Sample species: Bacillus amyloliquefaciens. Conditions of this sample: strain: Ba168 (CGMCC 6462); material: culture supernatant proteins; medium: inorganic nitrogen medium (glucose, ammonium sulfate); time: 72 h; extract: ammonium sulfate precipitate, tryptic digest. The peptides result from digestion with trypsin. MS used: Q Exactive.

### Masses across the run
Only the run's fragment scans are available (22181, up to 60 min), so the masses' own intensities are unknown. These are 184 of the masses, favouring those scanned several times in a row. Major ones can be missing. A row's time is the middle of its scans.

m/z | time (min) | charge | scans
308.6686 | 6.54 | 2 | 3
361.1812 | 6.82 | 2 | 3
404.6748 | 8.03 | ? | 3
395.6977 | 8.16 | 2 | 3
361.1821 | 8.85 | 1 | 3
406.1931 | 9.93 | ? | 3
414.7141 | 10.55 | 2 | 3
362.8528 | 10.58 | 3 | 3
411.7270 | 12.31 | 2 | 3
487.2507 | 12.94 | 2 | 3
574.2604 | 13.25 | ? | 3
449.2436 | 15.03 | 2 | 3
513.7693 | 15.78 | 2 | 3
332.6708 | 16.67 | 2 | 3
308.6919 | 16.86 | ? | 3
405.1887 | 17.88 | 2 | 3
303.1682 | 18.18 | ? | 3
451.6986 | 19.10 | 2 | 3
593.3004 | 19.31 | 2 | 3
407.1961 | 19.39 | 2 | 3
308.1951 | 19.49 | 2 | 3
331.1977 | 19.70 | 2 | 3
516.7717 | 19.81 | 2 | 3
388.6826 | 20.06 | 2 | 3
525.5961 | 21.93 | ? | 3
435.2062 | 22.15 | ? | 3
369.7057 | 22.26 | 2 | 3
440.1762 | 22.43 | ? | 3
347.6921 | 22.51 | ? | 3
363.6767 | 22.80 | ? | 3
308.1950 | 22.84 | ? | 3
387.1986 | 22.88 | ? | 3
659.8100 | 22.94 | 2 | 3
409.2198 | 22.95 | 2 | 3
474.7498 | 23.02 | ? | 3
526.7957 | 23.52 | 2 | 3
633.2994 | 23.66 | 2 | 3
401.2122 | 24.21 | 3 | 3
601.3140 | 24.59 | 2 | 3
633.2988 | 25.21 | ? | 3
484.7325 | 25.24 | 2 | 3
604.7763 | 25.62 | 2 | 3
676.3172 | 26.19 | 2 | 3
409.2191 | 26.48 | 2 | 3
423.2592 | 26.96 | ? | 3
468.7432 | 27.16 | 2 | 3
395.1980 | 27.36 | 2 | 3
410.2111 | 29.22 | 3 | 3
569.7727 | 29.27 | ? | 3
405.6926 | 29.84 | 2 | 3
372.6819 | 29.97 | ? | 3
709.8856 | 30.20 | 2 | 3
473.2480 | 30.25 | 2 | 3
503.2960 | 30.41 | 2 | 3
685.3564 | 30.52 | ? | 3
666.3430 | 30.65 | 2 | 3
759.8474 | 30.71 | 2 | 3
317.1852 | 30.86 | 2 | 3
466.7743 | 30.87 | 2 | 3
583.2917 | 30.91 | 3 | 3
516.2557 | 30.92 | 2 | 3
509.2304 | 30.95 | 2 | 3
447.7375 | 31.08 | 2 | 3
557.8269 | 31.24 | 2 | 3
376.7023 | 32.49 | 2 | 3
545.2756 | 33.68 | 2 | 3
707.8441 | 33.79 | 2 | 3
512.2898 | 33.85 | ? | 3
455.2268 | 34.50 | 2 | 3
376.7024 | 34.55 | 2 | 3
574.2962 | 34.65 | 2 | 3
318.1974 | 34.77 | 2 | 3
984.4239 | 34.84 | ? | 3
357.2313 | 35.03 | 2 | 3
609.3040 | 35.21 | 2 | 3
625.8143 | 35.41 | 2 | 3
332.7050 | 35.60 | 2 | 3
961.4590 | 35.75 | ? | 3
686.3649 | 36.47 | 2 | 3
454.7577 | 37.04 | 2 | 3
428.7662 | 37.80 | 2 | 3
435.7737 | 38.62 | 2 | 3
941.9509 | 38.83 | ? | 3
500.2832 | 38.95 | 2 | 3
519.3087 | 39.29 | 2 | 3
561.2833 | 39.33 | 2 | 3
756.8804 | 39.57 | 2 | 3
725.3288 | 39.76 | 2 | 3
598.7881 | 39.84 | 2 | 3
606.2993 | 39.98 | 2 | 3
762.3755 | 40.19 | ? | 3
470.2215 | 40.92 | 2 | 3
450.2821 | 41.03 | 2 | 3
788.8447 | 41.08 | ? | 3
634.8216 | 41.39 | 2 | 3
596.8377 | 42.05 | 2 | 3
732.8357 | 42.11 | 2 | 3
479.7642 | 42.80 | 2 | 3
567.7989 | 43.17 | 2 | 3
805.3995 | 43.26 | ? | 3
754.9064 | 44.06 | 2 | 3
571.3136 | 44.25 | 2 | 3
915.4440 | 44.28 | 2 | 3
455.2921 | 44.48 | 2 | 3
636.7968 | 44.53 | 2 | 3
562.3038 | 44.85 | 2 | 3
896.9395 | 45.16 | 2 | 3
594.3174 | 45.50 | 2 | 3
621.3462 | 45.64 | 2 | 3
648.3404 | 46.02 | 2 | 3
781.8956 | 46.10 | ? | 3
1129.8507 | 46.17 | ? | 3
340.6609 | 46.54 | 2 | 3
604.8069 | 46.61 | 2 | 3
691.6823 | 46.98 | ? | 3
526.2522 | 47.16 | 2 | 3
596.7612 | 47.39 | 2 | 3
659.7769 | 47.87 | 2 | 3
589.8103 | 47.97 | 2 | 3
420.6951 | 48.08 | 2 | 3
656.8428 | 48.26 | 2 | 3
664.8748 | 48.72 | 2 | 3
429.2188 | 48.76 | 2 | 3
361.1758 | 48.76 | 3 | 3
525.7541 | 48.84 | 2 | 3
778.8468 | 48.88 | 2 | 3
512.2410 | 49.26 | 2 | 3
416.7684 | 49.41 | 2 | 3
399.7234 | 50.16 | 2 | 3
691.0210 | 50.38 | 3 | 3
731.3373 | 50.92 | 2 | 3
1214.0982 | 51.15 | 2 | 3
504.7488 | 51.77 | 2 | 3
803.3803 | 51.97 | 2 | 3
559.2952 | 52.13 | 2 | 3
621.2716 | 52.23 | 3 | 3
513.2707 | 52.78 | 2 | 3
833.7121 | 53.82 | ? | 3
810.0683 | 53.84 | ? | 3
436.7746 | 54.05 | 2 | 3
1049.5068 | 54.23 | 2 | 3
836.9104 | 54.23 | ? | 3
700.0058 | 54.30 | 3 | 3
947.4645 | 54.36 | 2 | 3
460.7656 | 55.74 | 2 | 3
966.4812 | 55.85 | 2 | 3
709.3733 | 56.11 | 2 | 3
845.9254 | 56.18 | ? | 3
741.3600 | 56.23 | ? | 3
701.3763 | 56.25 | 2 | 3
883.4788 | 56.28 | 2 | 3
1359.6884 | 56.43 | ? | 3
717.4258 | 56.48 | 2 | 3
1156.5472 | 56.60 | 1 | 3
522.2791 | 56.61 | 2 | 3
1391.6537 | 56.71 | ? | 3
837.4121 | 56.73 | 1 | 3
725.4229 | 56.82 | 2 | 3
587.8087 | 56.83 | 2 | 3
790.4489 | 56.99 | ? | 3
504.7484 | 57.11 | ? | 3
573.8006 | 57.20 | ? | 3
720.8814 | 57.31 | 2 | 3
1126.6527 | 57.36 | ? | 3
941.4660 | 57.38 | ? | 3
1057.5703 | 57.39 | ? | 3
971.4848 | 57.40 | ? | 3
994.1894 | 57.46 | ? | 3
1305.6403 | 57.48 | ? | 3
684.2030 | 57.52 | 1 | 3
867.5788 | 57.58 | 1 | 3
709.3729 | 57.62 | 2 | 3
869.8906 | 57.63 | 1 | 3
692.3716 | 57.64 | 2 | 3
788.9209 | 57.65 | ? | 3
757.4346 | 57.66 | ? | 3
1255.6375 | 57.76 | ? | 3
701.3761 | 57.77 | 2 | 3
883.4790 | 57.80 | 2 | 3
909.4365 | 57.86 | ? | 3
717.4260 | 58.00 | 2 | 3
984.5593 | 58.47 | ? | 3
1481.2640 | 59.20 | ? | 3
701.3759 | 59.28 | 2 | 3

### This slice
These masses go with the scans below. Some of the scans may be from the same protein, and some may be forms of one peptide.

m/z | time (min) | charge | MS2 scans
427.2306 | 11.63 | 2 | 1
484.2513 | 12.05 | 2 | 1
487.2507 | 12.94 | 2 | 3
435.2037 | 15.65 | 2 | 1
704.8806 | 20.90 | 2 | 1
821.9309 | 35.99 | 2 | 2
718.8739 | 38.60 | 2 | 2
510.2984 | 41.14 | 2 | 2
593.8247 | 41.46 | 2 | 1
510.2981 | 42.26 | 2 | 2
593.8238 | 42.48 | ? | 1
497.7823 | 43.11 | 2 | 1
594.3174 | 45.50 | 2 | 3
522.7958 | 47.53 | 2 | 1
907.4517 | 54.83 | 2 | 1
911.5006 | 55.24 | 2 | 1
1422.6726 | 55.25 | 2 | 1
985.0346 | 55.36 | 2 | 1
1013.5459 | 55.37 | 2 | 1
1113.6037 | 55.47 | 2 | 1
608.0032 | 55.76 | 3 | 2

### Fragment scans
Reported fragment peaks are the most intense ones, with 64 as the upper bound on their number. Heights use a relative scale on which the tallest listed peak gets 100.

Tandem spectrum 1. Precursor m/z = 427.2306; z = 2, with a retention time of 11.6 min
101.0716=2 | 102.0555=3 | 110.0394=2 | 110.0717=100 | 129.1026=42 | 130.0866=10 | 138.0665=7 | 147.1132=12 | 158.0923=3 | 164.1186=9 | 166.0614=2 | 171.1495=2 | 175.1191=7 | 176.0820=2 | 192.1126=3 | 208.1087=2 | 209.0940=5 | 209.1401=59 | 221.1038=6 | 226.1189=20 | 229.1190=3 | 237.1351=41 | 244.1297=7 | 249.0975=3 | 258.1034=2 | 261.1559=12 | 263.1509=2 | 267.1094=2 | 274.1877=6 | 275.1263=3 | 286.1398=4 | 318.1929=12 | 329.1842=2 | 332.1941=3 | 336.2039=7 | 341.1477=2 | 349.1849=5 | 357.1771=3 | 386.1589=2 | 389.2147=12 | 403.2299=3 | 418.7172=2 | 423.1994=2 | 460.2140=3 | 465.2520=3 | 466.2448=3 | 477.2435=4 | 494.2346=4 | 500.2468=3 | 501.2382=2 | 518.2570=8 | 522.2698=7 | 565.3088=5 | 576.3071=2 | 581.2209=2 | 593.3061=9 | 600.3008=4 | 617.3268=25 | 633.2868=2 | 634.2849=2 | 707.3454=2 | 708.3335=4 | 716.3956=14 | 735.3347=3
Interpretation: HVVEGANK 0.99
Source protein: S1C family serine protease (PV946_17635, A0AAP3YGY2)
Matched peaks: imm(E) at 102.06, imm(H) at 110.07, y1-H2O at 129.10, y1-NH3 at 130.09, y1 at 147.11, a2 at 209.14, int. VE at 229.12, b2 at 237.14, y2-NH3 at 244.13, y2 at 261.16, int. VEG at 286.14, b3-H2O at 318.19, y3 at 332.19, b3 at 336.20, int. VEGA at 357.18, y4 at 389.21, p-NH3++ at 418.72, b4 at 465.25, y5-H2O at 500.25, y5 at 518.26, b5 at 522.27, a6 at 565.31, b6 at 593.31, y6-NH3 at 600.30, y6 at 617.33, b7 at 707.35, y7 at 716.40

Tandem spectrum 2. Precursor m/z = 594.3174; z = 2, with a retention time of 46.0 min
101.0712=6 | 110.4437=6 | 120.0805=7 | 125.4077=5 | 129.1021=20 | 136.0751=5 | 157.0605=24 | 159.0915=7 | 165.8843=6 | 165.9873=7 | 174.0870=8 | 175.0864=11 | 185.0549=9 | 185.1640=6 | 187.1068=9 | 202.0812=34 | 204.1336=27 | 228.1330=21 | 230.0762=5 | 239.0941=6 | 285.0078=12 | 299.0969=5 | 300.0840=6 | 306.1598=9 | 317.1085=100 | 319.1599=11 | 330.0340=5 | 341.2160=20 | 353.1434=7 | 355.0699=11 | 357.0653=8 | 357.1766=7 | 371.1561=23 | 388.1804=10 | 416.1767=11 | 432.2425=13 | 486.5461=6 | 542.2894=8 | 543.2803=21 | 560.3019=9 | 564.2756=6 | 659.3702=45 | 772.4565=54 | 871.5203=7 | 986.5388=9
Interpretation: SNDVIVQLN[+0.9840]GK 0.99
Source protein: S1C family serine protease (PV946_17635, A0AAP3YGY2)
Matched peaks: imm(Q) at 101.07, y1-H2O at 129.10, a2 at 174.09, b2-NH3 at 185.05, y2-NH3 at 187.11, b2 at 202.08, y2 at 204.13, int. VQ at 228.13, int. ND at 230.08, b3-H2O at 299.10, b3-NH3 at 300.08, b3 at 317.11, y3 at 319.16, int. IVQ at 341.22, int. QLN[+0.9840] at 357.18, a4 at 388.18, b4 at 416.18, y4 at 432.24, y10-NH3++ at 542.29, y5-NH3 at 543.28, y5 at 560.30, y6 at 659.37, y7 at 772.46, y8 at 871.52, y9 at 986.54

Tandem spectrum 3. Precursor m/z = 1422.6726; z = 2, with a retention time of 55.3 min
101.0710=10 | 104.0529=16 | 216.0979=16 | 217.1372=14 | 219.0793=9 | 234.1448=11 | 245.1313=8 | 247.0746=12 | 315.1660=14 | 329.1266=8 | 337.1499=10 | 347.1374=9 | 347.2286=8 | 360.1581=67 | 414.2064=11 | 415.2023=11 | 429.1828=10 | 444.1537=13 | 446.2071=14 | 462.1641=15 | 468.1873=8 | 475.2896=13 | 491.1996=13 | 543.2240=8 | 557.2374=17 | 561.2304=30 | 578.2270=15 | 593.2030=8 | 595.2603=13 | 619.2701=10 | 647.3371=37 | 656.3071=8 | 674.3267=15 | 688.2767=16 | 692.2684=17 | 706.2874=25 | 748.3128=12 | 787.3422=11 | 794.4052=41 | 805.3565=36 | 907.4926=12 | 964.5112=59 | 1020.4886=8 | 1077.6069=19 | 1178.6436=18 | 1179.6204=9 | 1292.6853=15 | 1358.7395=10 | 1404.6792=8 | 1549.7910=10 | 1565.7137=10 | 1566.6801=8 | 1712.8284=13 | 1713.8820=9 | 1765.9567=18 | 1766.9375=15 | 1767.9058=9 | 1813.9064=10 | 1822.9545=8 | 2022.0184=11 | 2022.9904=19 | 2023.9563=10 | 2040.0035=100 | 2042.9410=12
Interpretation: MIDMSQVPETYQENTLGLFGDQLSK 0.99
Source protein: S1C family serine protease (PV946_17635, A0AAP3YGY2)
Matched peaks: imm(Q) at 101.07, imm(M) at 104.05, int. SQ at 216.10, a2 at 217.14, int. MS at 219.08, y2 at 234.14, b2 at 245.13, int. DM at 247.07, int. SQV at 315.17, int. MSQ-H2O at 329.13, int. MSQ at 347.14, y3 at 347.23, b3 at 360.16, int. MSQV at 446.21, int. DMSQ at 462.16, y4 at 475.29, b4 at 491.20, b5 at 578.23, int. PETYQ at 619.27, y6 at 647.34, b6-H2O at 688.28, b6 at 706.29, int. PETYQE at 748.31, b7-H2O at 787.34, y7 at 794.41, b7 at 805.36, y8 at 907.49, y9 at 964.51, y18++ at 1020.49, y10 at 1077.61, y11 at 1178.64, y12 at 1292.69, y13-NH3 at 1404.68, y14 at 1549.79, y15 at 1712.83, y16 at 1813.91, y18-H2O at 2022.02, y18-NH3 at 2022.99, y18 at 2040.00

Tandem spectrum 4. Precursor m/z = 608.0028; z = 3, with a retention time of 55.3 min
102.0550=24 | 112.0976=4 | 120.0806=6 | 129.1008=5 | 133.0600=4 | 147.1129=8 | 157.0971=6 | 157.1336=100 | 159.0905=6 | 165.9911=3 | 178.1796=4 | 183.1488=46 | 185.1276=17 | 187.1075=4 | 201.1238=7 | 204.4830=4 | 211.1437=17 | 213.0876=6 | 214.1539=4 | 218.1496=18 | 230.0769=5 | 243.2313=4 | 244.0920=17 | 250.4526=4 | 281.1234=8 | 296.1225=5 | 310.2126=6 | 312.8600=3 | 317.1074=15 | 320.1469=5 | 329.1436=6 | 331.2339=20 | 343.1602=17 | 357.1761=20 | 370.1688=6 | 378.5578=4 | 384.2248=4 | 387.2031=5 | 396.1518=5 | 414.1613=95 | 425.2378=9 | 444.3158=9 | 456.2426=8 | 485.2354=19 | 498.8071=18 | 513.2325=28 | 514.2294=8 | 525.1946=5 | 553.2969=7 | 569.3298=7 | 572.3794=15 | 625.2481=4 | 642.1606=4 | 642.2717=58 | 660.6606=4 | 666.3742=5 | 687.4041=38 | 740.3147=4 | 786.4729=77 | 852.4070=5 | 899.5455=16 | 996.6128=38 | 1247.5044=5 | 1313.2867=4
Interpretation: AIPSNDVEPIVDQLLAK 0.99
Source protein: S1C family serine protease (PV946_17635, A0AAP3YGY2)
Matched peaks: imm(E) at 102.06, y1-H2O at 129.10, y1 at 147.11, a2 at 157.13, int. IP-CO at 183.15, b2 at 185.13, y2-NH3 at 201.12, int. IP at 211.14, y2 at 218.15, int. ND at 230.08, int. DQ at 244.09, int. PIV at 310.21, int. SND at 317.11, int. NDV at 329.14, y3 at 331.23, int. VDQ at 343.16, int. DQL at 357.18, int. PSND at 414.16, int. PIVD at 425.24, y4 at 444.32, int. IVDQ at 456.24, y9++ at 498.81, int. PSNDV at 513.23, int. PIVDQ at 553.30, y5 at 572.38, int. PSNDVE at 642.27, y6 at 687.40, y7 at 786.47, y9 at 996.61

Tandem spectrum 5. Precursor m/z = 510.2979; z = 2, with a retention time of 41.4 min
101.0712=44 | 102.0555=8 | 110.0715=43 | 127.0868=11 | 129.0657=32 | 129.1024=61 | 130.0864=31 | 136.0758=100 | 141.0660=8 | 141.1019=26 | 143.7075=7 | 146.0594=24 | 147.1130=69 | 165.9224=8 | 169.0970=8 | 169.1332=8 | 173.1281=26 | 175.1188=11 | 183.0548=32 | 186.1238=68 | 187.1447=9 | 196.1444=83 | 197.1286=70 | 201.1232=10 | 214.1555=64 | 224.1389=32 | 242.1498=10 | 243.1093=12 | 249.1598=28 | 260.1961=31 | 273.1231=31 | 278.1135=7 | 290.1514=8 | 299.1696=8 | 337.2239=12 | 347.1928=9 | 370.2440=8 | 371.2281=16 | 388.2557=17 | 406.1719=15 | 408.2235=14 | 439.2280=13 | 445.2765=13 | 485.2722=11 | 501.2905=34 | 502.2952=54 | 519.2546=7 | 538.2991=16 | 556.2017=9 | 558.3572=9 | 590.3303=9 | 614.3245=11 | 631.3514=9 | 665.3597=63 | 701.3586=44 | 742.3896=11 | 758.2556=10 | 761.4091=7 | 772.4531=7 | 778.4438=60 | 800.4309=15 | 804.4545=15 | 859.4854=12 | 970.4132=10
Interpretation: QILYNQLK 0.99
Source protein: S1C family serine protease (PV946_17635, A0AAP3YGY2)
Matched peaks: a1 at 101.07, y1-H2O at 129.10, y1-NH3 at 130.09, imm(Y) at 136.08, y1 at 147.11, a2 at 214.16, b2-H2O at 224.14, b2 at 242.15, int. NQ at 243.11, y2 at 260.20, int. YN at 278.11, b3-H2O at 337.22, y3-H2O at 370.24, y3-NH3 at 371.23, y3 at 388.26, int. YNQ at 406.17, y4-NH3 at 485.27, p-H2O++ at 501.29, y4 at 502.30, int. LYNQ at 519.25, b5-H2O at 614.32, y5 at 665.36, b6-H2O at 742.39, y6-NH3 at 761.41, y6 at 778.44

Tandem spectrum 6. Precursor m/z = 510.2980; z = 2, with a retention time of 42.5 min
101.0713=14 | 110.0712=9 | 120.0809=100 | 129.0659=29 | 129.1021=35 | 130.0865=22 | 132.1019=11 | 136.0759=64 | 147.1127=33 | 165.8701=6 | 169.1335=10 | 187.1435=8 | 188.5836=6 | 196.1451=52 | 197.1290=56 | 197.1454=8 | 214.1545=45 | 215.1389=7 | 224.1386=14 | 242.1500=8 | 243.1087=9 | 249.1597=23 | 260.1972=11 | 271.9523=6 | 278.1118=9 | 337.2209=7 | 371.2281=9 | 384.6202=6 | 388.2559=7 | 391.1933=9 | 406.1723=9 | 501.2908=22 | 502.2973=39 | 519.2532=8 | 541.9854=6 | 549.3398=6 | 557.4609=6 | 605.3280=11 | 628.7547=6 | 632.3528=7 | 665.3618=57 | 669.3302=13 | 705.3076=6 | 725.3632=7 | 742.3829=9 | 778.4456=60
The same precursor as scan 5. Recurring here: scan 5's b2, y1, y2, y3, y4, y5 and y6.
Interpretation: QILYNQLK 0.99
Source protein: S1C family serine protease (PV946_17635, A0AAP3YGY2)
Matched peaks: a1 at 101.07, y1-H2O at 129.10, y1-NH3 at 130.09, imm(Y) at 136.08, y1 at 147.11, a2 at 214.15, b2-H2O at 224.14, b2 at 242.15, int. NQ at 243.11, y2 at 260.20, int. YN at 278.11, b3-H2O at 337.22, y3-NH3 at 371.23, y3 at 388.26, int. YNQ at 406.17, p-H2O++ at 501.29, y4 at 502.30, int. LYNQ at 519.25, y5 at 665.36, b6-H2O at 742.38, y6 at 778.45

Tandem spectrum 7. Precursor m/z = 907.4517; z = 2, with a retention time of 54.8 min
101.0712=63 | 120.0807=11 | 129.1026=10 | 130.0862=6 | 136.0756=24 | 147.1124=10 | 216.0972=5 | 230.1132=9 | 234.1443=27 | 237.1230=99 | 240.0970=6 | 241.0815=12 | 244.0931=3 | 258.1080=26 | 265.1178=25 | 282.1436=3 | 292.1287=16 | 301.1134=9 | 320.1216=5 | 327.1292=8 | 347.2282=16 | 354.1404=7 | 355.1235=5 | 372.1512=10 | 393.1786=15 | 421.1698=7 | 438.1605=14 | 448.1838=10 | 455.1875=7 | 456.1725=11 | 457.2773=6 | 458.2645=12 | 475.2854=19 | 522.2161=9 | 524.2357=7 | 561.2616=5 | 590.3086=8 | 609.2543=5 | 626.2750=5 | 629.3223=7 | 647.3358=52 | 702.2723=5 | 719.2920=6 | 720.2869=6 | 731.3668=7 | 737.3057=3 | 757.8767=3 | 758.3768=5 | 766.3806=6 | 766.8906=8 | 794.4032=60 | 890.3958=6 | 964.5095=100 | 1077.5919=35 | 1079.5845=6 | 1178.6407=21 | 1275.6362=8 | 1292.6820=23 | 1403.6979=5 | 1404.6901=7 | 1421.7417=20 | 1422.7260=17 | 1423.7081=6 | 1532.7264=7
Against scan 3, the neutral mass is about 1030.44 Da lighter. Recurring here: that scan's y3, y4, y6, y7, y9, y10, y11 and y12.
Interpretation: TYQENTLGLFGDQLSK 0.99
Source protein: S1C family serine protease (PV946_17635, A0AAP3YGY2)
Matched peaks: imm(Q) at 101.07, imm(F) at 120.08, y1-H2O at 129.10, y1-NH3 at 130.09, imm(Y) at 136.08, y1 at 147.11, int. NT at 216.10, int. QE-CO at 230.11, y2 at 234.14, a2 at 237.12, int. QE-H2O at 240.10, int. EN at 244.09, int. QE at 258.11, b2 at 265.12, int. YQ at 292.13, int. GDQ at 301.11, int. FGD at 320.12, y3 at 347.23, int. QEN-H2O at 354.14, int. QEN at 372.15, b3 at 393.18, int. YQE at 421.17, int. FGDQ at 448.18, y4-H2O at 457.28, y4-NH3 at 458.26, y4 at 475.29, b4 at 522.22, y5 at 590.31, y6-H2O at 629.32, y6 at 647.34, b6-H2O at 719.29, b6-NH3 at 720.29, b6 at 737.31, y7 at 794.40, b8-NH3 at 890.40, y9 at 964.51, y10 at 1077.59, y11 at 1178.64, y12 at 1292.68, y13-NH3 at 1404.69

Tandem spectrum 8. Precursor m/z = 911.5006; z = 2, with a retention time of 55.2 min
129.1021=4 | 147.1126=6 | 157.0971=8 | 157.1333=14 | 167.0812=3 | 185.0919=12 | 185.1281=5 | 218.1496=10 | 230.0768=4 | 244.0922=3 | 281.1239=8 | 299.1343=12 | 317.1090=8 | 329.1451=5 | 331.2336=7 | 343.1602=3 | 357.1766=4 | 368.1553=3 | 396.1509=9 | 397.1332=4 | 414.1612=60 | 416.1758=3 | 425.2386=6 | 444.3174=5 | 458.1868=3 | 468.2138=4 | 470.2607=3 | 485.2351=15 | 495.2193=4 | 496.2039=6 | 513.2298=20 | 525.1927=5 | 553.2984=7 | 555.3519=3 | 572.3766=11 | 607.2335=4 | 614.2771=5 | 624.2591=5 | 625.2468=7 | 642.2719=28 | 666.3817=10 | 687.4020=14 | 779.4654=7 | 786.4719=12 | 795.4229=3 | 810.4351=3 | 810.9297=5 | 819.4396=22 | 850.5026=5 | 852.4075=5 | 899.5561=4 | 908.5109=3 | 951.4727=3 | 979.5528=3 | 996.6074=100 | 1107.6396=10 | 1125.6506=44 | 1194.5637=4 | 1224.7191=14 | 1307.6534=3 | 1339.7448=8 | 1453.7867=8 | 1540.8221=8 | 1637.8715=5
The same neutral mass as scan 4, at another charge and at about the same time. Recurring here: that scan's y1, y2, y3, y4, y5, y6, y7 and y9.
Interpretation: AIPSNDVEPIVDQLLAK 0.99
Source protein: S1C family serine protease (PV946_17635, A0AAP3YGY2)
Matched peaks: y1-H2O at 129.10, y1 at 147.11, int. PS-CO at 157.10, a2 at 157.13, int. PS-H2O at 167.08, int. PS at 185.09, b2 at 185.13, y2 at 218.15, int. ND at 230.08, int. DQ at 244.09, int. PSN-H2O at 281.12, int. PSN at 299.13, int. SND at 317.11, int. NDV at 329.15, y3 at 331.23, int. VDQ at 343.16, int. DQL at 357.18, int. PSND at 414.16, int. SNDV at 416.18, int. PIVD at 425.24, y4 at 444.32, int. NDVE at 458.19, int. DQLL at 470.26, int. PSNDV at 513.23, int. PIVDQ at 553.30, y5-NH3 at 555.35, y5 at 572.38, int. PSNDVE at 642.27, int. PIVDQL at 666.38, y6 at 687.40, y7 at 786.47, y15-H2O++ at 810.44, y15-NH3++ at 810.93, y15++ at 819.44, y8 at 899.56, y9 at 996.61, y10-H2O at 1107.64, y10 at 1125.65, y11 at 1224.72, y12 at 1339.74, y13 at 1453.79, y14 at 1540.82, y15 at 1637.87

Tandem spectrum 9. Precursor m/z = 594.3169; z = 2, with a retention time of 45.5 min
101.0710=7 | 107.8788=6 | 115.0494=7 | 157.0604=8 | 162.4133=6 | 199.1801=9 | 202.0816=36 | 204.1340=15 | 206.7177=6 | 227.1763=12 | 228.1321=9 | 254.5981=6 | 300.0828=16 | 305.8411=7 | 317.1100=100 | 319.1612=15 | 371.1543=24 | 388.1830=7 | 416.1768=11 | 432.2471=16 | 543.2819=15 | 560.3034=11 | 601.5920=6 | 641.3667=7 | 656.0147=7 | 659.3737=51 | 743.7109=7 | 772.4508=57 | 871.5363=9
Same precursor as scan 2. Shared peaks include scan 2's b4, y2, y3, y4, y5, y6, y7 and y8.
Interpretation: SNDVIVQLN[+0.9840]GK 0.99
Source protein: S1C family serine protease (PV946_17635, A0AAP3YGY2)
Matched peaks: imm(Q) at 101.07, b2 at 202.08, y2 at 204.13, int. VQ at 228.13, b3-NH3 at 300.08, b3 at 317.11, y3 at 319.16, a4 at 388.18, b4 at 416.18, y4 at 432.25, y5-NH3 at 543.28, y5 at 560.30, y6 at 659.37, y7 at 772.45, y8 at 871.54

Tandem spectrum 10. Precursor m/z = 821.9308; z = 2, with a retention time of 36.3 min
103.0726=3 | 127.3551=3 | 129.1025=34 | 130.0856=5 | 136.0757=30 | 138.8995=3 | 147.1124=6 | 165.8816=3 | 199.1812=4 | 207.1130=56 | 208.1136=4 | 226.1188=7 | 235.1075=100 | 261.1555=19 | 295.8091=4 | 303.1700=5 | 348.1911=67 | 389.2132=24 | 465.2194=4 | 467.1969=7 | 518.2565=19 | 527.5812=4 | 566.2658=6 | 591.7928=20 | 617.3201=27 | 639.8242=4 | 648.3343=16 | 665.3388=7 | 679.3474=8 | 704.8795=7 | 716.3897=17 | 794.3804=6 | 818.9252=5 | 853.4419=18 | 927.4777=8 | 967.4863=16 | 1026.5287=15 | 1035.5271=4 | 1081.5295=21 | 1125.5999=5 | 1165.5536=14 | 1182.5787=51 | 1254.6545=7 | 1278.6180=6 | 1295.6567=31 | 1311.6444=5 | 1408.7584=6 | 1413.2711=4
Compared with scan 1, the neutral mass is about 789.40 Da heavier. Recurring here: scan 1's y1, y2, y4, y5, y6 and y7. Shifted by that mass: scan 1's b2 to 1026.53 (b9 here), b3 to 1125.60 (b10 here), b4 to 1254.65 (b11 here), b5 to 1311.64 (b12 here).
Interpretation: AYIITNNHVVEGANK 0.99
Source protein: S1C family serine protease (PV946_17635, A0AAP3YGY2)
Matched peaks: y1-H2O at 129.10, y1-NH3 at 130.09, imm(Y) at 136.08, y1 at 147.11, a2 at 207.11, b2 at 235.11, y2 at 261.16, b3 at 348.19, y4 at 389.21, int. NNHV at 465.22, int. TNNH at 467.20, y5 at 518.26, y11++ at 591.79, y6 at 617.32, y12-NH3++ at 639.82, y12++ at 648.33, y13++ at 704.88, y7 at 716.39, y8 at 853.44, b8 at 927.48, y9 at 967.49, b9 at 1026.53, y10 at 1081.53, b10 at 1125.60, y11-NH3 at 1165.55, y11 at 1182.58, b11 at 1254.65, y12-NH3 at 1278.62, y12 at 1295.66, b12 at 1311.64, y13 at 1408.76

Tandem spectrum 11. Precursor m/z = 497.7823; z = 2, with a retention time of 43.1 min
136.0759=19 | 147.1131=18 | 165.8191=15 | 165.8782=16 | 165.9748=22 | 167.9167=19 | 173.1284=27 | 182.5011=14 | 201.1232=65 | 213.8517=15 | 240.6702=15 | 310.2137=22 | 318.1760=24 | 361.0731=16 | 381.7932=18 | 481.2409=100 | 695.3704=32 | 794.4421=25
Interpretation: LSVTLYNGK 0.99
Source protein: S1C family serine protease (PV946_17635, A0AAP3YGY2)
Matched peaks: imm(Y) at 136.08, y1 at 147.11, a2 at 173.13, b2 at 201.12, y3 at 318.18, y4 at 481.24, y6 at 695.37, y7 at 794.44

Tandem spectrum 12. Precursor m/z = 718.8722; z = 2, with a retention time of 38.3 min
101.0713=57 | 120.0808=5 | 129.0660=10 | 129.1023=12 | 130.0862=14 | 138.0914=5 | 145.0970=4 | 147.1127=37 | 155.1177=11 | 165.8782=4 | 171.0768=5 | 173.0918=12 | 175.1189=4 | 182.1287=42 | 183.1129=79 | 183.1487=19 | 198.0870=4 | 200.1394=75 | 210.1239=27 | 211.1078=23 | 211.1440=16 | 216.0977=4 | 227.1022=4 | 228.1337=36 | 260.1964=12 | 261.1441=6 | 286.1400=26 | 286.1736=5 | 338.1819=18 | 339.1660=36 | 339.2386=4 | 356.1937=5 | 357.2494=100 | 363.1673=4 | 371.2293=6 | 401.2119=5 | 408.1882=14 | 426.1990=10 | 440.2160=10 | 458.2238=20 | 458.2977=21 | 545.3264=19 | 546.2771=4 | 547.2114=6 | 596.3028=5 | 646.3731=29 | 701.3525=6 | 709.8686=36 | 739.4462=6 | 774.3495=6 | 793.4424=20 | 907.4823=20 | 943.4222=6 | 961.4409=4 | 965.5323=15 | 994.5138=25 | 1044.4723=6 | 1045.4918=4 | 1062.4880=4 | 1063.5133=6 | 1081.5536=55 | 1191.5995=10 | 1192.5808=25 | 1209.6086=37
Interpretation: QVQSSNFTSTPLK 0.99
Source protein: S1C family serine protease (PV946_17635, A0AAP3YGY2)
Matched peaks: a1 at 101.07, imm(F) at 120.08, y1-H2O at 129.10, y1-NH3 at 130.09, y1 at 147.11, int. PL-CO at 183.15, int. QS-H2O at 198.09, a2 at 200.14, b2-H2O at 210.12, b2-NH3 at 211.11, int. PL at 211.14, int. QS at 216.10, b2 at 228.13, y2 at 260.20, int. STP at 286.14, b3-H2O at 338.18, b3-NH3 at 339.17, y3-H2O at 339.24, b3 at 356.19, y3 at 357.25, int. NFT at 363.17, b4-NH3 at 426.20, y4 at 458.30, y5 at 545.33, y11-H2O++ at 596.30, y6 at 646.37, p-H2O++ at 709.87, b7-NH3 at 774.35, y7 at 793.44, y8 at 907.48, b9-H2O at 961.44, y9 at 994.51, b10-H2O at 1062.49, y10 at 1081.55, y11-H2O at 1191.60, y11-NH3 at 1192.58, y11 at 1209.61

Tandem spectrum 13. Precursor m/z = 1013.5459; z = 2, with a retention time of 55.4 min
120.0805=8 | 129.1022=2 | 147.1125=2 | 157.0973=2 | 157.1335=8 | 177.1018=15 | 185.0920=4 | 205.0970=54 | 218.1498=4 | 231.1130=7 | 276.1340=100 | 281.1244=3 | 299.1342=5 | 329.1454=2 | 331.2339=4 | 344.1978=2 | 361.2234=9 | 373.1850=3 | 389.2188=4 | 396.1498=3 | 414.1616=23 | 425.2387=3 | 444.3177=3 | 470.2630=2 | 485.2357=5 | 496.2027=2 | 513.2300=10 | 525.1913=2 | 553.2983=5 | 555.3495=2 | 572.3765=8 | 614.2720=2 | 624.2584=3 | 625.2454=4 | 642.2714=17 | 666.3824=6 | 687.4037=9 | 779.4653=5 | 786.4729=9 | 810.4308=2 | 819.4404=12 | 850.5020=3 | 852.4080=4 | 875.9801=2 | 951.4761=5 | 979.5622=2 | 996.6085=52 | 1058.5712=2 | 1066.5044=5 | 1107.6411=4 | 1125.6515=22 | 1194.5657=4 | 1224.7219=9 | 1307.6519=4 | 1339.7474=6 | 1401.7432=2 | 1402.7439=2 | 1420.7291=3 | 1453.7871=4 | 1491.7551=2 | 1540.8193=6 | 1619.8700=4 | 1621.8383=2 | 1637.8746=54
Relative to scan 8, this peptide measures about 204.09 Da heavier. Shared peaks include scan 8's y9, y10, y11, y12, y13, y14, y15 and y15++. Shifted by that mass: that scan's b2 to 389.22 (b4 here).
Interpretation: GFAIPSNDVEPIVDQLLAK 0.99
Source protein: S1C family serine protease (PV946_17635, A0AAP3YGY2)
Matched peaks: imm(F) at 120.08, y1-H2O at 129.10, y1 at 147.11, int. PS-CO at 157.10, a2 at 177.10, int. PS at 185.09, b2 at 205.10, y2 at 218.15, b3 at 276.13, int. PSN-H2O at 281.12, int. PSN at 299.13, int. NDV at 329.15, y3 at 331.23, a4 at 361.22, b4 at 389.22, int. PSND at 414.16, int. PIVD at 425.24, y4 at 444.32, int. DQLL at 470.26, int. PSNDV at 513.23, int. PIVDQ at 553.30, y5-NH3 at 555.35, y5 at 572.38, int. PSNDVE at 642.27, int. PIVDQL at 666.38, y6 at 687.40, y7 at 786.47, y15-H2O++ at 810.43, y15++ at 819.44, y16++ at 875.98, y9 at 996.61, y10-H2O at 1107.64, y10 at 1125.65, y11 at 1224.72, y12 at 1339.75, y13 at 1453.79, y14 at 1540.82, y15-H2O at 1619.87, y15 at 1637.87

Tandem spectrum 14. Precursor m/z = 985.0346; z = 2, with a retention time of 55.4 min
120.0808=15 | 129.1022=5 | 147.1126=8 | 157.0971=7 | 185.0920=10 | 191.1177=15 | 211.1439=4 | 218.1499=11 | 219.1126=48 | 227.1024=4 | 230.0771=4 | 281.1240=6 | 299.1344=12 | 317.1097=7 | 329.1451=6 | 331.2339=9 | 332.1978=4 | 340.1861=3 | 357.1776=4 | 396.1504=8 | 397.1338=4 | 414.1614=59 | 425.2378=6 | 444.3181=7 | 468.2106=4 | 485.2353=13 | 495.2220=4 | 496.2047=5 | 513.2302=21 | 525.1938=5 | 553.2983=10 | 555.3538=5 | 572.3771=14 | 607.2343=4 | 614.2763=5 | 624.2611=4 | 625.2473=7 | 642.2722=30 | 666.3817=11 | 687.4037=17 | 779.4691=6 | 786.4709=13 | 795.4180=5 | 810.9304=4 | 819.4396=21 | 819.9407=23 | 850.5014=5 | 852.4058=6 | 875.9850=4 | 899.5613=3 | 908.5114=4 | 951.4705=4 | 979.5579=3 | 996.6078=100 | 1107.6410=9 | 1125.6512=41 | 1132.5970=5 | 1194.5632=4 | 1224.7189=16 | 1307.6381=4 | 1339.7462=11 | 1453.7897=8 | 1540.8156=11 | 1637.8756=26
Against scan 13, the neutral mass is about 57.02 Da lighter. Recurring here: that scan's y10, y11, y12, y13, y14, y15, y15++ and y16++. Shifted by that mass: that scan's b3 to 219.11 (b2 here), b4 to 332.20 (b3 here).
Interpretation: FAIPSNDVEPIVDQLLAK 0.99
Source protein: S1C family serine protease (PV946_17635, A0AAP3YGY2)
Matched peaks: imm(F) at 120.08, y1-H2O at 129.10, y1 at 147.11, int. PS-CO at 157.10, int. PS at 185.09, a2 at 191.12, int. IP at 211.14, y2 at 218.15, b2 at 219.11, int. EP at 227.10, int. ND at 230.08, int. PSN-H2O at 281.12, int. PSN at 299.13, int. SND at 317.11, int. NDV at 329.15, y3 at 331.23, b3 at 332.20, int. EPI at 340.19, int. DQL at 357.18, int. PSND at 414.16, int. PIVD at 425.24, y4 at 444.32, int. PSNDV at 513.23, int. PIVDQ at 553.30, y5-NH3 at 555.35, y5 at 572.38, int. PSNDVE at 642.27, int. PIVDQL at 666.38, y6 at 687.40, y7 at 786.47, y15-NH3++ at 810.93, y15++ at 819.44, y15++ 13C at 819.94, y16++ at 875.99, y8 at 899.56, y9 at 996.61, y10-H2O at 1107.64, y10 at 1125.65, y11 at 1224.72, y12 at 1339.75, y13 at 1453.79, y14 at 1540.82, y15 at 1637.88

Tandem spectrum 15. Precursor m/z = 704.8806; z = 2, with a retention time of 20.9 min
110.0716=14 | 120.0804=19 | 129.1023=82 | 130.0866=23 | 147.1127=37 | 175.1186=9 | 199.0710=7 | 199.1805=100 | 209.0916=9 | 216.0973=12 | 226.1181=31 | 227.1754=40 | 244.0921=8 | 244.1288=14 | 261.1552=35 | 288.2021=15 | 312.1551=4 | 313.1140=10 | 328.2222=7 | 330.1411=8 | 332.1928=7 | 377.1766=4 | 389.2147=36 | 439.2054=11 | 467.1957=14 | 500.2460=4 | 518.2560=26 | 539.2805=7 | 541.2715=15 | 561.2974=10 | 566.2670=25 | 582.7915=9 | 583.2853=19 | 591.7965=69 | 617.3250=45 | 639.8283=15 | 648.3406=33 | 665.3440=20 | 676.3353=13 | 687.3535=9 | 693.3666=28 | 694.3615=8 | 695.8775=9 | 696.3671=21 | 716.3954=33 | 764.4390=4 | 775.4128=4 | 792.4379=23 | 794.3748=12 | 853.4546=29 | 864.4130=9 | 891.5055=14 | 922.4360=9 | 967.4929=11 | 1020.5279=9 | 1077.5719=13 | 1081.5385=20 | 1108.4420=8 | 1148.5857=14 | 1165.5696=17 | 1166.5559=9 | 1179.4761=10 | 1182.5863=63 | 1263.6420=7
Against scan 10, this peptide measures about 234.10 Da lighter. Recurring here: that scan's y6, y7, y8, y9, y10, y11, y11++ and y12++. Shifted by that mass: scan 10's b8 to 693.37 (b6 here), b9 to 792.44 (b7 here), b10 to 891.51 (b8 here).
Interpretation: IITNNHVVEGANK 0.99
Source protein: S1C family serine protease (PV946_17635, A0AAP3YGY2)
Matched peaks: imm(H) at 110.07, y1-H2O at 129.10, y1-NH3 at 130.09, y1 at 147.11, a2 at 199.18, int. TN at 216.10, b2 at 227.18, y2-NH3 at 244.13, y2 at 261.16, b3 at 328.22, int. TNN at 330.14, y3 at 332.19, y4 at 389.21, y5-H2O at 500.25, y5 at 518.26, y10++ at 541.27, y11-H2O++ at 582.79, y11-NH3++ at 583.29, y11++ at 591.80, y6 at 617.33, y12-NH3++ at 639.83, y12++ at 648.34, b6-NH3 at 676.34, b6 at 693.37, p-H2O++ at 695.88, p-NH3++ at 696.37, y7 at 716.40, a7 at 764.44, b7-NH3 at 775.41, b7 at 792.44, y8 at 853.45, b8 at 891.51, y9 at 967.49, b10 at 1077.57, y10 at 1081.54, y11-NH3 at 1165.57, y11 at 1182.59

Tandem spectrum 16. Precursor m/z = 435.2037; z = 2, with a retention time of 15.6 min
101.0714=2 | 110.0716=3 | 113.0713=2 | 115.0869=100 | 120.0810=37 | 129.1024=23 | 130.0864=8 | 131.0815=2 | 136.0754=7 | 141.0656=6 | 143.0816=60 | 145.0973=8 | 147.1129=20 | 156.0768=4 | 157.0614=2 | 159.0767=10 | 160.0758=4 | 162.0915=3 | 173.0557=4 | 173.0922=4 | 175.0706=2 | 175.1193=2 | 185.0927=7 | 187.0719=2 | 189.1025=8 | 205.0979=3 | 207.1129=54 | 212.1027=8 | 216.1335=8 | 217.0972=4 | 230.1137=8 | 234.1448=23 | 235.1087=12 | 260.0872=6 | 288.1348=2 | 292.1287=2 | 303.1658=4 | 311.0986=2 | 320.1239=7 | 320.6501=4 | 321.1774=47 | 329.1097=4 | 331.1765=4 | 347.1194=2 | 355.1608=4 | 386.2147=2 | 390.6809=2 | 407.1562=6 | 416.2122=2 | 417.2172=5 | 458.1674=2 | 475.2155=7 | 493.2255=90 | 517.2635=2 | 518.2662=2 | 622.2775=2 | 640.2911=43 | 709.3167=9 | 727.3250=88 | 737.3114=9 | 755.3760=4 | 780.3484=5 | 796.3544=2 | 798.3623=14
Interpretation: AASFGDSSK 0.99
Source protein: S1C family serine protease (PV946_17635, A0AAP3YGY2)
Matched peaks: a2 at 115.09, imm(F) at 120.08, y1-H2O at 129.10, y1-NH3 at 130.09, int. AS-CO at 131.08, int. AS-H2O at 141.07, b2 at 143.08, y1 at 147.11, int. SS-H2O at 157.06, int. AS at 159.08, int. GD at 173.06, int. SS at 175.07, int. FG at 205.10, int. SF-CO at 207.11, b3-H2O at 212.10, y2-H2O at 216.13, int. SF-H2O at 217.10, b3 at 230.11, y2 at 234.14, int. SF at 235.11, int. GDS at 260.09, int. SFG at 292.13, y3-H2O at 303.17, int. FGD at 320.12, y6++ at 320.65, y3 at 321.18, int. GDSS at 347.12, y7-H2O++ at 355.16, y8-H2O++ at 390.68, int. SFGD at 407.16, y5-H2O at 475.22, y5 at 493.23, y6-H2O at 622.28, y6 at 640.29, y7-H2O at 709.32, y7 at 727.33, y8-H2O at 780.35, y8 at 798.36

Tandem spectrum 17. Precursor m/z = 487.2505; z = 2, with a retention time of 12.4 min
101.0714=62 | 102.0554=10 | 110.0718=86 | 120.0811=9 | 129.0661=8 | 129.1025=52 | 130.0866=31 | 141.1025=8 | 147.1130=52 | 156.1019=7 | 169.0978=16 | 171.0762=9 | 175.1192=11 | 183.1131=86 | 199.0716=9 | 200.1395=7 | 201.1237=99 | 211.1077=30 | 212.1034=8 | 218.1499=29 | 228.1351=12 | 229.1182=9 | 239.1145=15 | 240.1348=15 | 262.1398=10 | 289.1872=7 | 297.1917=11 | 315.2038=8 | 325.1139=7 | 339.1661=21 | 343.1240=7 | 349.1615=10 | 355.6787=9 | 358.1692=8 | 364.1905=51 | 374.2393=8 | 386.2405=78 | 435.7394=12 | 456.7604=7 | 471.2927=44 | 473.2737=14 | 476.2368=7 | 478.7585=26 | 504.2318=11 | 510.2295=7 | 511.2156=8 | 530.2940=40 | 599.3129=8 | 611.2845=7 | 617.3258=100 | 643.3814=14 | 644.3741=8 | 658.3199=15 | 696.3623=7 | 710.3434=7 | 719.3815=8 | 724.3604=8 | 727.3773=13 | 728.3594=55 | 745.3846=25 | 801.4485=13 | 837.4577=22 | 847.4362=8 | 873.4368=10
Interpretation: EVQSGSPAAK 0.99
Source protein: S1C family serine protease (PV946_17635, A0AAP3YGY2)
Matched peaks: imm(Q) at 101.07, a1 at 102.06, y1-H2O at 129.10, y1-NH3 at 130.09, int. PA-CO at 141.10, y1 at 147.11, int. PA at 169.10, y2-H2O at 200.14, a2 at 201.12, b2-H2O at 211.11, y2 at 218.15, y5-H2O++ at 228.14, b2 at 229.12, int. PAA at 240.13, y3 at 289.19, b3-H2O at 339.17, y8-H2O++ at 364.19, y4 at 386.24, y5 at 473.27, y6 at 530.29, y7-H2O at 599.31, y7 at 617.33, y8-H2O at 727.38, y8-NH3 at 728.36, y8 at 745.38
Probable second peptide in the scan: HTQHPGGLK (2+, m/z 487.76): b2 at 239.11, y4 at 374.24, y5 at 471.29, b4 at 504.23, y8 at 837.46

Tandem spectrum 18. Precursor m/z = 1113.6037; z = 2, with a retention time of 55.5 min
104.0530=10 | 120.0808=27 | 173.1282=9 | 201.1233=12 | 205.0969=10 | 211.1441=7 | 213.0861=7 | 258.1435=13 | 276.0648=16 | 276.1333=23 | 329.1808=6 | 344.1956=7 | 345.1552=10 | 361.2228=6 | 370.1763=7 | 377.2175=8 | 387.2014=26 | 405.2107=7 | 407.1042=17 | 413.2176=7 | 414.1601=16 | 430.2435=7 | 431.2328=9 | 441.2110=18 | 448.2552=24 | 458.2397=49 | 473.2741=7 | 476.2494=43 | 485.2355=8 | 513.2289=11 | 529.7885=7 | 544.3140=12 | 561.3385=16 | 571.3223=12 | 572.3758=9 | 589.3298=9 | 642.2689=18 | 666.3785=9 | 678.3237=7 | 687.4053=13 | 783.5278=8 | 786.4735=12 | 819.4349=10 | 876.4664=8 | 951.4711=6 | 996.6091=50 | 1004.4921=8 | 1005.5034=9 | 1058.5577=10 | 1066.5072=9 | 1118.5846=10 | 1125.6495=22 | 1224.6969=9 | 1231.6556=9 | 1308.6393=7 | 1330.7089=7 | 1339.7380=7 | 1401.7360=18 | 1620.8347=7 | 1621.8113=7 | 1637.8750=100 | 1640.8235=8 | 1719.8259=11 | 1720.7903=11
Against scan 13, the neutral mass is about 200.12 Da heavier. The peaks in common include scan 13's y6, y7, y9, y10, y11, y12, y15 and y15++. Shifted by that mass: scan 13's b2 to 405.21 (b4 here), b3 to 476.25 (b5 here), b4 to 589.33 (b6 here).
Interpretation: SLGFAIPSNDVEPIVDQLLAK 0.99
Source protein: S1C family serine protease (PV946_17635, A0AAP3YGY2)
Matched peaks: imm(F) at 120.08, a2 at 173.13, b2 at 201.12, int. GF at 205.10, int. IP at 211.14, b3 at 258.14, int. GFA at 276.13, a4 at 377.22, b4-H2O at 387.20, b4 at 405.21, int. PSND at 414.16, a5 at 448.26, b5-H2O at 458.24, b5 at 476.25, int. PSNDV at 513.23, a6 at 561.34, b6-H2O at 571.32, y5 at 572.38, b6 at 589.33, int. PSNDVE at 642.27, int. PIVDQL at 666.38, y6 at 687.41, y7 at 786.47, y15++ at 819.43, y9 at 996.61, y10 at 1125.65, y11 at 1224.70, y12 at 1339.74, y15-NH3 at 1620.83, y15 at 1637.88

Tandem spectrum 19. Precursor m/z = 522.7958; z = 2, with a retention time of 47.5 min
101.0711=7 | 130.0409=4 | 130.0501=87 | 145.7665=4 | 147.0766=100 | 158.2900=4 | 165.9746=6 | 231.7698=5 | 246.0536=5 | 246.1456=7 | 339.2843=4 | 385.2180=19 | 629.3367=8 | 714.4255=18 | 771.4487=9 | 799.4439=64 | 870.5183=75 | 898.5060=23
Interpretation: VERPFLGVQ 0.99
Source protein: S1C family serine protease (PV946_17635, A0AAP3YGY2)
Matched peaks: imm(Q) at 101.07, y1-NH3 at 130.05, y1 at 147.08, y2 at 246.15, b3 at 385.22, b5 at 629.34, a7 at 771.45, b7 at 799.44, a8 at 870.52, b8 at 898.51

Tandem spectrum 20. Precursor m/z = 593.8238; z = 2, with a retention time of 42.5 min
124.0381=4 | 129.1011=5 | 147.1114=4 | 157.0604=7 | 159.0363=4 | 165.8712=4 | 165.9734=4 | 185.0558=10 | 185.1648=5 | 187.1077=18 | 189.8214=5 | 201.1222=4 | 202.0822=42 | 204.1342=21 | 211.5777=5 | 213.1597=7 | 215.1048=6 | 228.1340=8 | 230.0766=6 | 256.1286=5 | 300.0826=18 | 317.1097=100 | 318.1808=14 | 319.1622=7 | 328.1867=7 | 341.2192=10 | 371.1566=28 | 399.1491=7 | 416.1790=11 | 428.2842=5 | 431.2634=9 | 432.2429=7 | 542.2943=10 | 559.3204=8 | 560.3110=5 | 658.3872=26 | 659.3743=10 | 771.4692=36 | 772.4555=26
Relative to scan 9, the neutral mass is about 0.99 Da lighter. The peaks in common include that scan's b2, b3, b4 and y2. Moved by the same mass: scan 9's y3 to 318.18, y4 to 431.26, y5 to 559.32, y6 to 658.39, y7 to 771.47.
Interpretation: SNDVIVQLNGK 0.99
Source protein: S1C family serine protease (PV946_17635, A0AAP3YGY2)
Matched peaks: y1-H2O at 129.10, y1 at 147.11, b2-NH3 at 185.06, int. VI-CO at 185.16, y2-NH3 at 187.11, b2 at 202.08, y2 at 204.13, int. VI at 213.16, int. DV at 215.10, int. VQ at 228.13, int. ND at 230.08, b3-NH3 at 300.08, b3 at 317.11, y3 at 318.18, int. DVI at 328.19, int. IVQ at 341.22, b4-NH3 at 399.15, b4 at 416.18, y4 at 431.26, y5-NH3 at 542.29, y5 at 559.32, y6 at 658.39, y7 at 771.47

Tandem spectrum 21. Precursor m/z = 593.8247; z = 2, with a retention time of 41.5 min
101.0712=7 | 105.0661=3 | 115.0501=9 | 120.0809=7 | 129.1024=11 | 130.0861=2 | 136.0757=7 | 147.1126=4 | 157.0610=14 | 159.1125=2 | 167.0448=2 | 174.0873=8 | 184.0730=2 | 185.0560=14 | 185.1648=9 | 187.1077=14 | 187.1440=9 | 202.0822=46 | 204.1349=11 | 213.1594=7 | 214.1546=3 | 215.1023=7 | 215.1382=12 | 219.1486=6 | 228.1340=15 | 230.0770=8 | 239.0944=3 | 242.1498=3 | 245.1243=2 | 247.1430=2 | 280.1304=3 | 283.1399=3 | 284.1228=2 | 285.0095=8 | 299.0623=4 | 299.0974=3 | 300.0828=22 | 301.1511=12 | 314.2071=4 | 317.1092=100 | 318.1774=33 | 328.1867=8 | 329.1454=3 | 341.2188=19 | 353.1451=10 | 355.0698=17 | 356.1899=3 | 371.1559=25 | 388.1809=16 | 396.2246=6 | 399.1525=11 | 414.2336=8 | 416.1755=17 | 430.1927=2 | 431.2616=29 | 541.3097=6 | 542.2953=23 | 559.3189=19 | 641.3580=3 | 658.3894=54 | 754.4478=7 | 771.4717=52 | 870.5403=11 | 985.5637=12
Same precursor as scan 20. Shared peaks include scan 20's b4, y1, y2, y3, y4, y5, y6 and y7.
Interpretation: SNDVIVQLNGK 0.99
Source protein: S1C family serine protease (PV946_17635, A0AAP3YGY2)
Matched peaks: imm(Q) at 101.07, y1-H2O at 129.10, y1-NH3 at 130.09, y1 at 147.11, a2 at 174.09, b2-H2O at 184.07, b2-NH3 at 185.06, int. VI-CO at 185.16, y2-NH3 at 187.11, b2 at 202.08, y2 at 204.13, int. VI at 213.16, int. QL-CO at 214.15, int. DV at 215.10, int. VQ at 228.13, int. ND at 230.08, int. QL at 242.15, b3-H2O at 299.10, b3-NH3 at 300.08, y3-NH3 at 301.15, b3 at 317.11, y3 at 318.18, int. DVI at 328.19, int. NDV at 329.15, int. IVQ at 341.22, int. QLN at 356.19, a4 at 388.18, b4-NH3 at 399.15, y4-NH3 at 414.23, b4 at 416.18, y4 at 431.26, y5-NH3 at 542.30, y5 at 559.32, y6-NH3 at 641.36, y6 at 658.39, y7-NH3 at 754.45, y7 at 771.47, y8 at 870.54, y9 at 985.56

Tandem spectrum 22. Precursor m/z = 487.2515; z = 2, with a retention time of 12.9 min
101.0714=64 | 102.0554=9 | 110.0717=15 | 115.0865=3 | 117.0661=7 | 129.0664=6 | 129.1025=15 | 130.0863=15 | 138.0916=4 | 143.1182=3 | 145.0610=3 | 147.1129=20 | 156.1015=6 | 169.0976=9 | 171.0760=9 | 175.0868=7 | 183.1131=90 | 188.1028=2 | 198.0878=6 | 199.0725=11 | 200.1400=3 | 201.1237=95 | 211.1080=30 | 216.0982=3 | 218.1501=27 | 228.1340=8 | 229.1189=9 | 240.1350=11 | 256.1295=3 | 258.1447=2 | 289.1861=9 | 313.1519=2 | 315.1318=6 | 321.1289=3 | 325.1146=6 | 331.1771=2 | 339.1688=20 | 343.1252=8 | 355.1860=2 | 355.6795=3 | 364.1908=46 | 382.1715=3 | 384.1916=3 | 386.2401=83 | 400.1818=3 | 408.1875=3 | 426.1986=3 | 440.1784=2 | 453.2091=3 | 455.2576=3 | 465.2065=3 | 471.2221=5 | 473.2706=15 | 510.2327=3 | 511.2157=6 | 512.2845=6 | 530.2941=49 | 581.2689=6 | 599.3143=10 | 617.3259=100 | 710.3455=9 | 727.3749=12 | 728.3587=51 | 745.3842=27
The same precursor as scan 17. The peaks in common include scan 17's y1, y2, y3, y4, y5, y6, y7 and y8.
Interpretation: EVQSGSPAAK 0.99
Source protein: S1C family serine protease (PV946_17635, A0AAP3YGY2)
Matched peaks: imm(Q) at 101.07, a1 at 102.06, int. SG-CO at 117.07, y1-H2O at 129.10, y1-NH3 at 130.09, int. SG at 145.06, y1 at 147.11, int. PA at 169.10, int. QS-CO at 188.10, int. QS-H2O at 198.09, y2-H2O at 200.14, a2 at 201.12, b2-H2O at 211.11, int. QS at 216.10, y2 at 218.15, y5-H2O++ at 228.13, b2 at 229.12, int. PAA at 240.14, int. SPA at 256.13, y3 at 289.19, int. GSPA at 313.15, b3-H2O at 339.17, y8-H2O++ at 364.19, y4 at 386.24, b4-H2O at 426.20, y5-H2O at 455.26, y5 at 473.27, y6-H2O at 512.28, y6 at 530.29, y7-H2O at 599.31, y7 at 617.33, y8-H2O at 727.37, y8-NH3 at 728.36, y8 at 745.38

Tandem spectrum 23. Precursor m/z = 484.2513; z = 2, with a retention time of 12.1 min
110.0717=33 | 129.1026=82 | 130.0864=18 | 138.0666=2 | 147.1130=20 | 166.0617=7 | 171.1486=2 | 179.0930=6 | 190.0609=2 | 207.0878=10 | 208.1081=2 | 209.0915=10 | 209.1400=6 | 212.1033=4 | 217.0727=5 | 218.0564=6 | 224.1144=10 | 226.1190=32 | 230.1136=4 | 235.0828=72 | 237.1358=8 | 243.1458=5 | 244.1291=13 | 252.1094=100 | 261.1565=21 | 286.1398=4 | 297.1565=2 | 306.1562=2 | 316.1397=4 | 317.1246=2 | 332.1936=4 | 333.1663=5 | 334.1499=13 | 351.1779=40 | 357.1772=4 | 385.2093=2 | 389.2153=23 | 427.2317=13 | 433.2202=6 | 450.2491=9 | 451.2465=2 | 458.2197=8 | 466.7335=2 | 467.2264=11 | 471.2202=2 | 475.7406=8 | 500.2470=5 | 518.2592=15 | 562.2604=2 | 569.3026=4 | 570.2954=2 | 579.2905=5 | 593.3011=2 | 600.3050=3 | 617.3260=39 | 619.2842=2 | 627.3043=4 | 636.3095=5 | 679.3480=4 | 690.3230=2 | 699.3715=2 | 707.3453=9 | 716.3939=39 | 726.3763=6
Compared with scan 1, the neutral mass is about 114.04 Da heavier. Shared peaks include scan 1's y1, y2, y3, y4, y5, y6 and y7. Moved by the same mass: that scan's b2 to 351.18 (b3 here), b3 to 450.25 (b4 here), b4 to 579.29 (b5 here), b5 to 636.31 (b6 here), b6 to 707.35 (b7 here).
Interpretation: NHVVEGANK 0.99
Source protein: S1C family serine protease (PV946_17635, A0AAP3YGY2)
Matched peaks: imm(H) at 110.07, y1-H2O at 129.10, y1-NH3 at 130.09, y1 at 147.11, int. HV-CO at 209.14, a2 at 224.11, b2-NH3 at 235.08, int. HV at 237.14, y2-H2O at 243.15, y2-NH3 at 244.13, b2 at 252.11, y2 at 261.16, int. VEG at 286.14, y3 at 332.19, b3-H2O at 333.17, b3-NH3 at 334.15, b3 at 351.18, int. VEGA at 357.18, int. VVEG at 385.21, y4 at 389.22, y8++ at 427.23, b4-NH3 at 433.22, b4 at 450.25, p-NH3++ at 475.74, y5-H2O at 500.25, y5 at 518.26, b5-NH3 at 562.26, b5 at 579.29, y6-NH3 at 600.31, y6 at 617.33, b6-NH3 at 619.28, b6 at 636.31, b7-NH3 at 690.32, y7-NH3 at 699.37, b7 at 707.35, y7 at 716.39

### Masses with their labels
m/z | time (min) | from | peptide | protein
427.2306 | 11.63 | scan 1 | HVVEGANK | S1C family serine protease (A0AAP3YGY2)
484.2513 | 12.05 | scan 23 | NHVVEGANK | S1C family serine protease (A0AAP3YGY2)
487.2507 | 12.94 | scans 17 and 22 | EVQSGSPAAK | S1C family serine protease (A0AAP3YGY2)
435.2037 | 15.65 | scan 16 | AASFGDSSK | S1C family serine protease (A0AAP3YGY2)
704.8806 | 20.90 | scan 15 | IITNNHVVEGANK | S1C family serine protease (A0AAP3YGY2)
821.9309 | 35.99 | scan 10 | AYIITNNHVVEGANK | S1C family serine protease (A0AAP3YGY2)
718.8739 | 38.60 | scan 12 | QVQSSNFTSTPLK | S1C family serine protease (A0AAP3YGY2)
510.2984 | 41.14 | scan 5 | QILYNQLK | S1C family serine protease (A0AAP3YGY2)
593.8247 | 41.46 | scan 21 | SNDVIVQLNGK | S1C family serine protease (A0AAP3YGY2)
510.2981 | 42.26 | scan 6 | QILYNQLK | S1C family serine protease (A0AAP3YGY2)
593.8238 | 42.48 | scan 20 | SNDVIVQLNGK | S1C family serine protease (A0AAP3YGY2)
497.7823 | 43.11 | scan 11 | LSVTLYNGK | S1C family serine protease (A0AAP3YGY2)
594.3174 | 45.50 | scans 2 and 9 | SNDVIVQLN[+0.9840]GK | S1C family serine protease (A0AAP3YGY2)
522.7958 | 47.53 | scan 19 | VERPFLGVQ | S1C family serine protease (A0AAP3YGY2)
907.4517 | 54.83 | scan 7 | TYQENTLGLFGDQLSK | S1C family serine protease (A0AAP3YGY2)
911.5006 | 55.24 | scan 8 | AIPSNDVEPIVDQLLAK | S1C family serine protease (A0AAP3YGY2)
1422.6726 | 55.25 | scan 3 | MIDMSQVPETYQENTLGLFGDQLSK | S1C family serine protease (A0AAP3YGY2)
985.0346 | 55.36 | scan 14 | FAIPSNDVEPIVDQLLAK | S1C family serine protease (A0AAP3YGY2)
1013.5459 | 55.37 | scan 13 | GFAIPSNDVEPIVDQLLAK | S1C family serine protease (A0AAP3YGY2)
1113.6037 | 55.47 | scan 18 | SLGFAIPSNDVEPIVDQLLAK | S1C family serine protease (A0AAP3YGY2)
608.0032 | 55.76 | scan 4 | AIPSNDVEPIVDQLLAK | S1C family serine protease (A0AAP3YGY2)

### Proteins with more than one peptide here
- Scans 1, 2, 3, 4, 5, 6, 7, 8, 9, 10, 11, 12, 13, 14, 15, 16, 17, 18, 19, 20, 21, 22 and 23: 17 peptides of S1C family serine protease (PV946_17635, A0AAP3YGY2). These scans cover residues 107-119, 176-199, 227-235, 320-340, 343-376, 382-391, 396-406 and 416-423 of its 453 residues.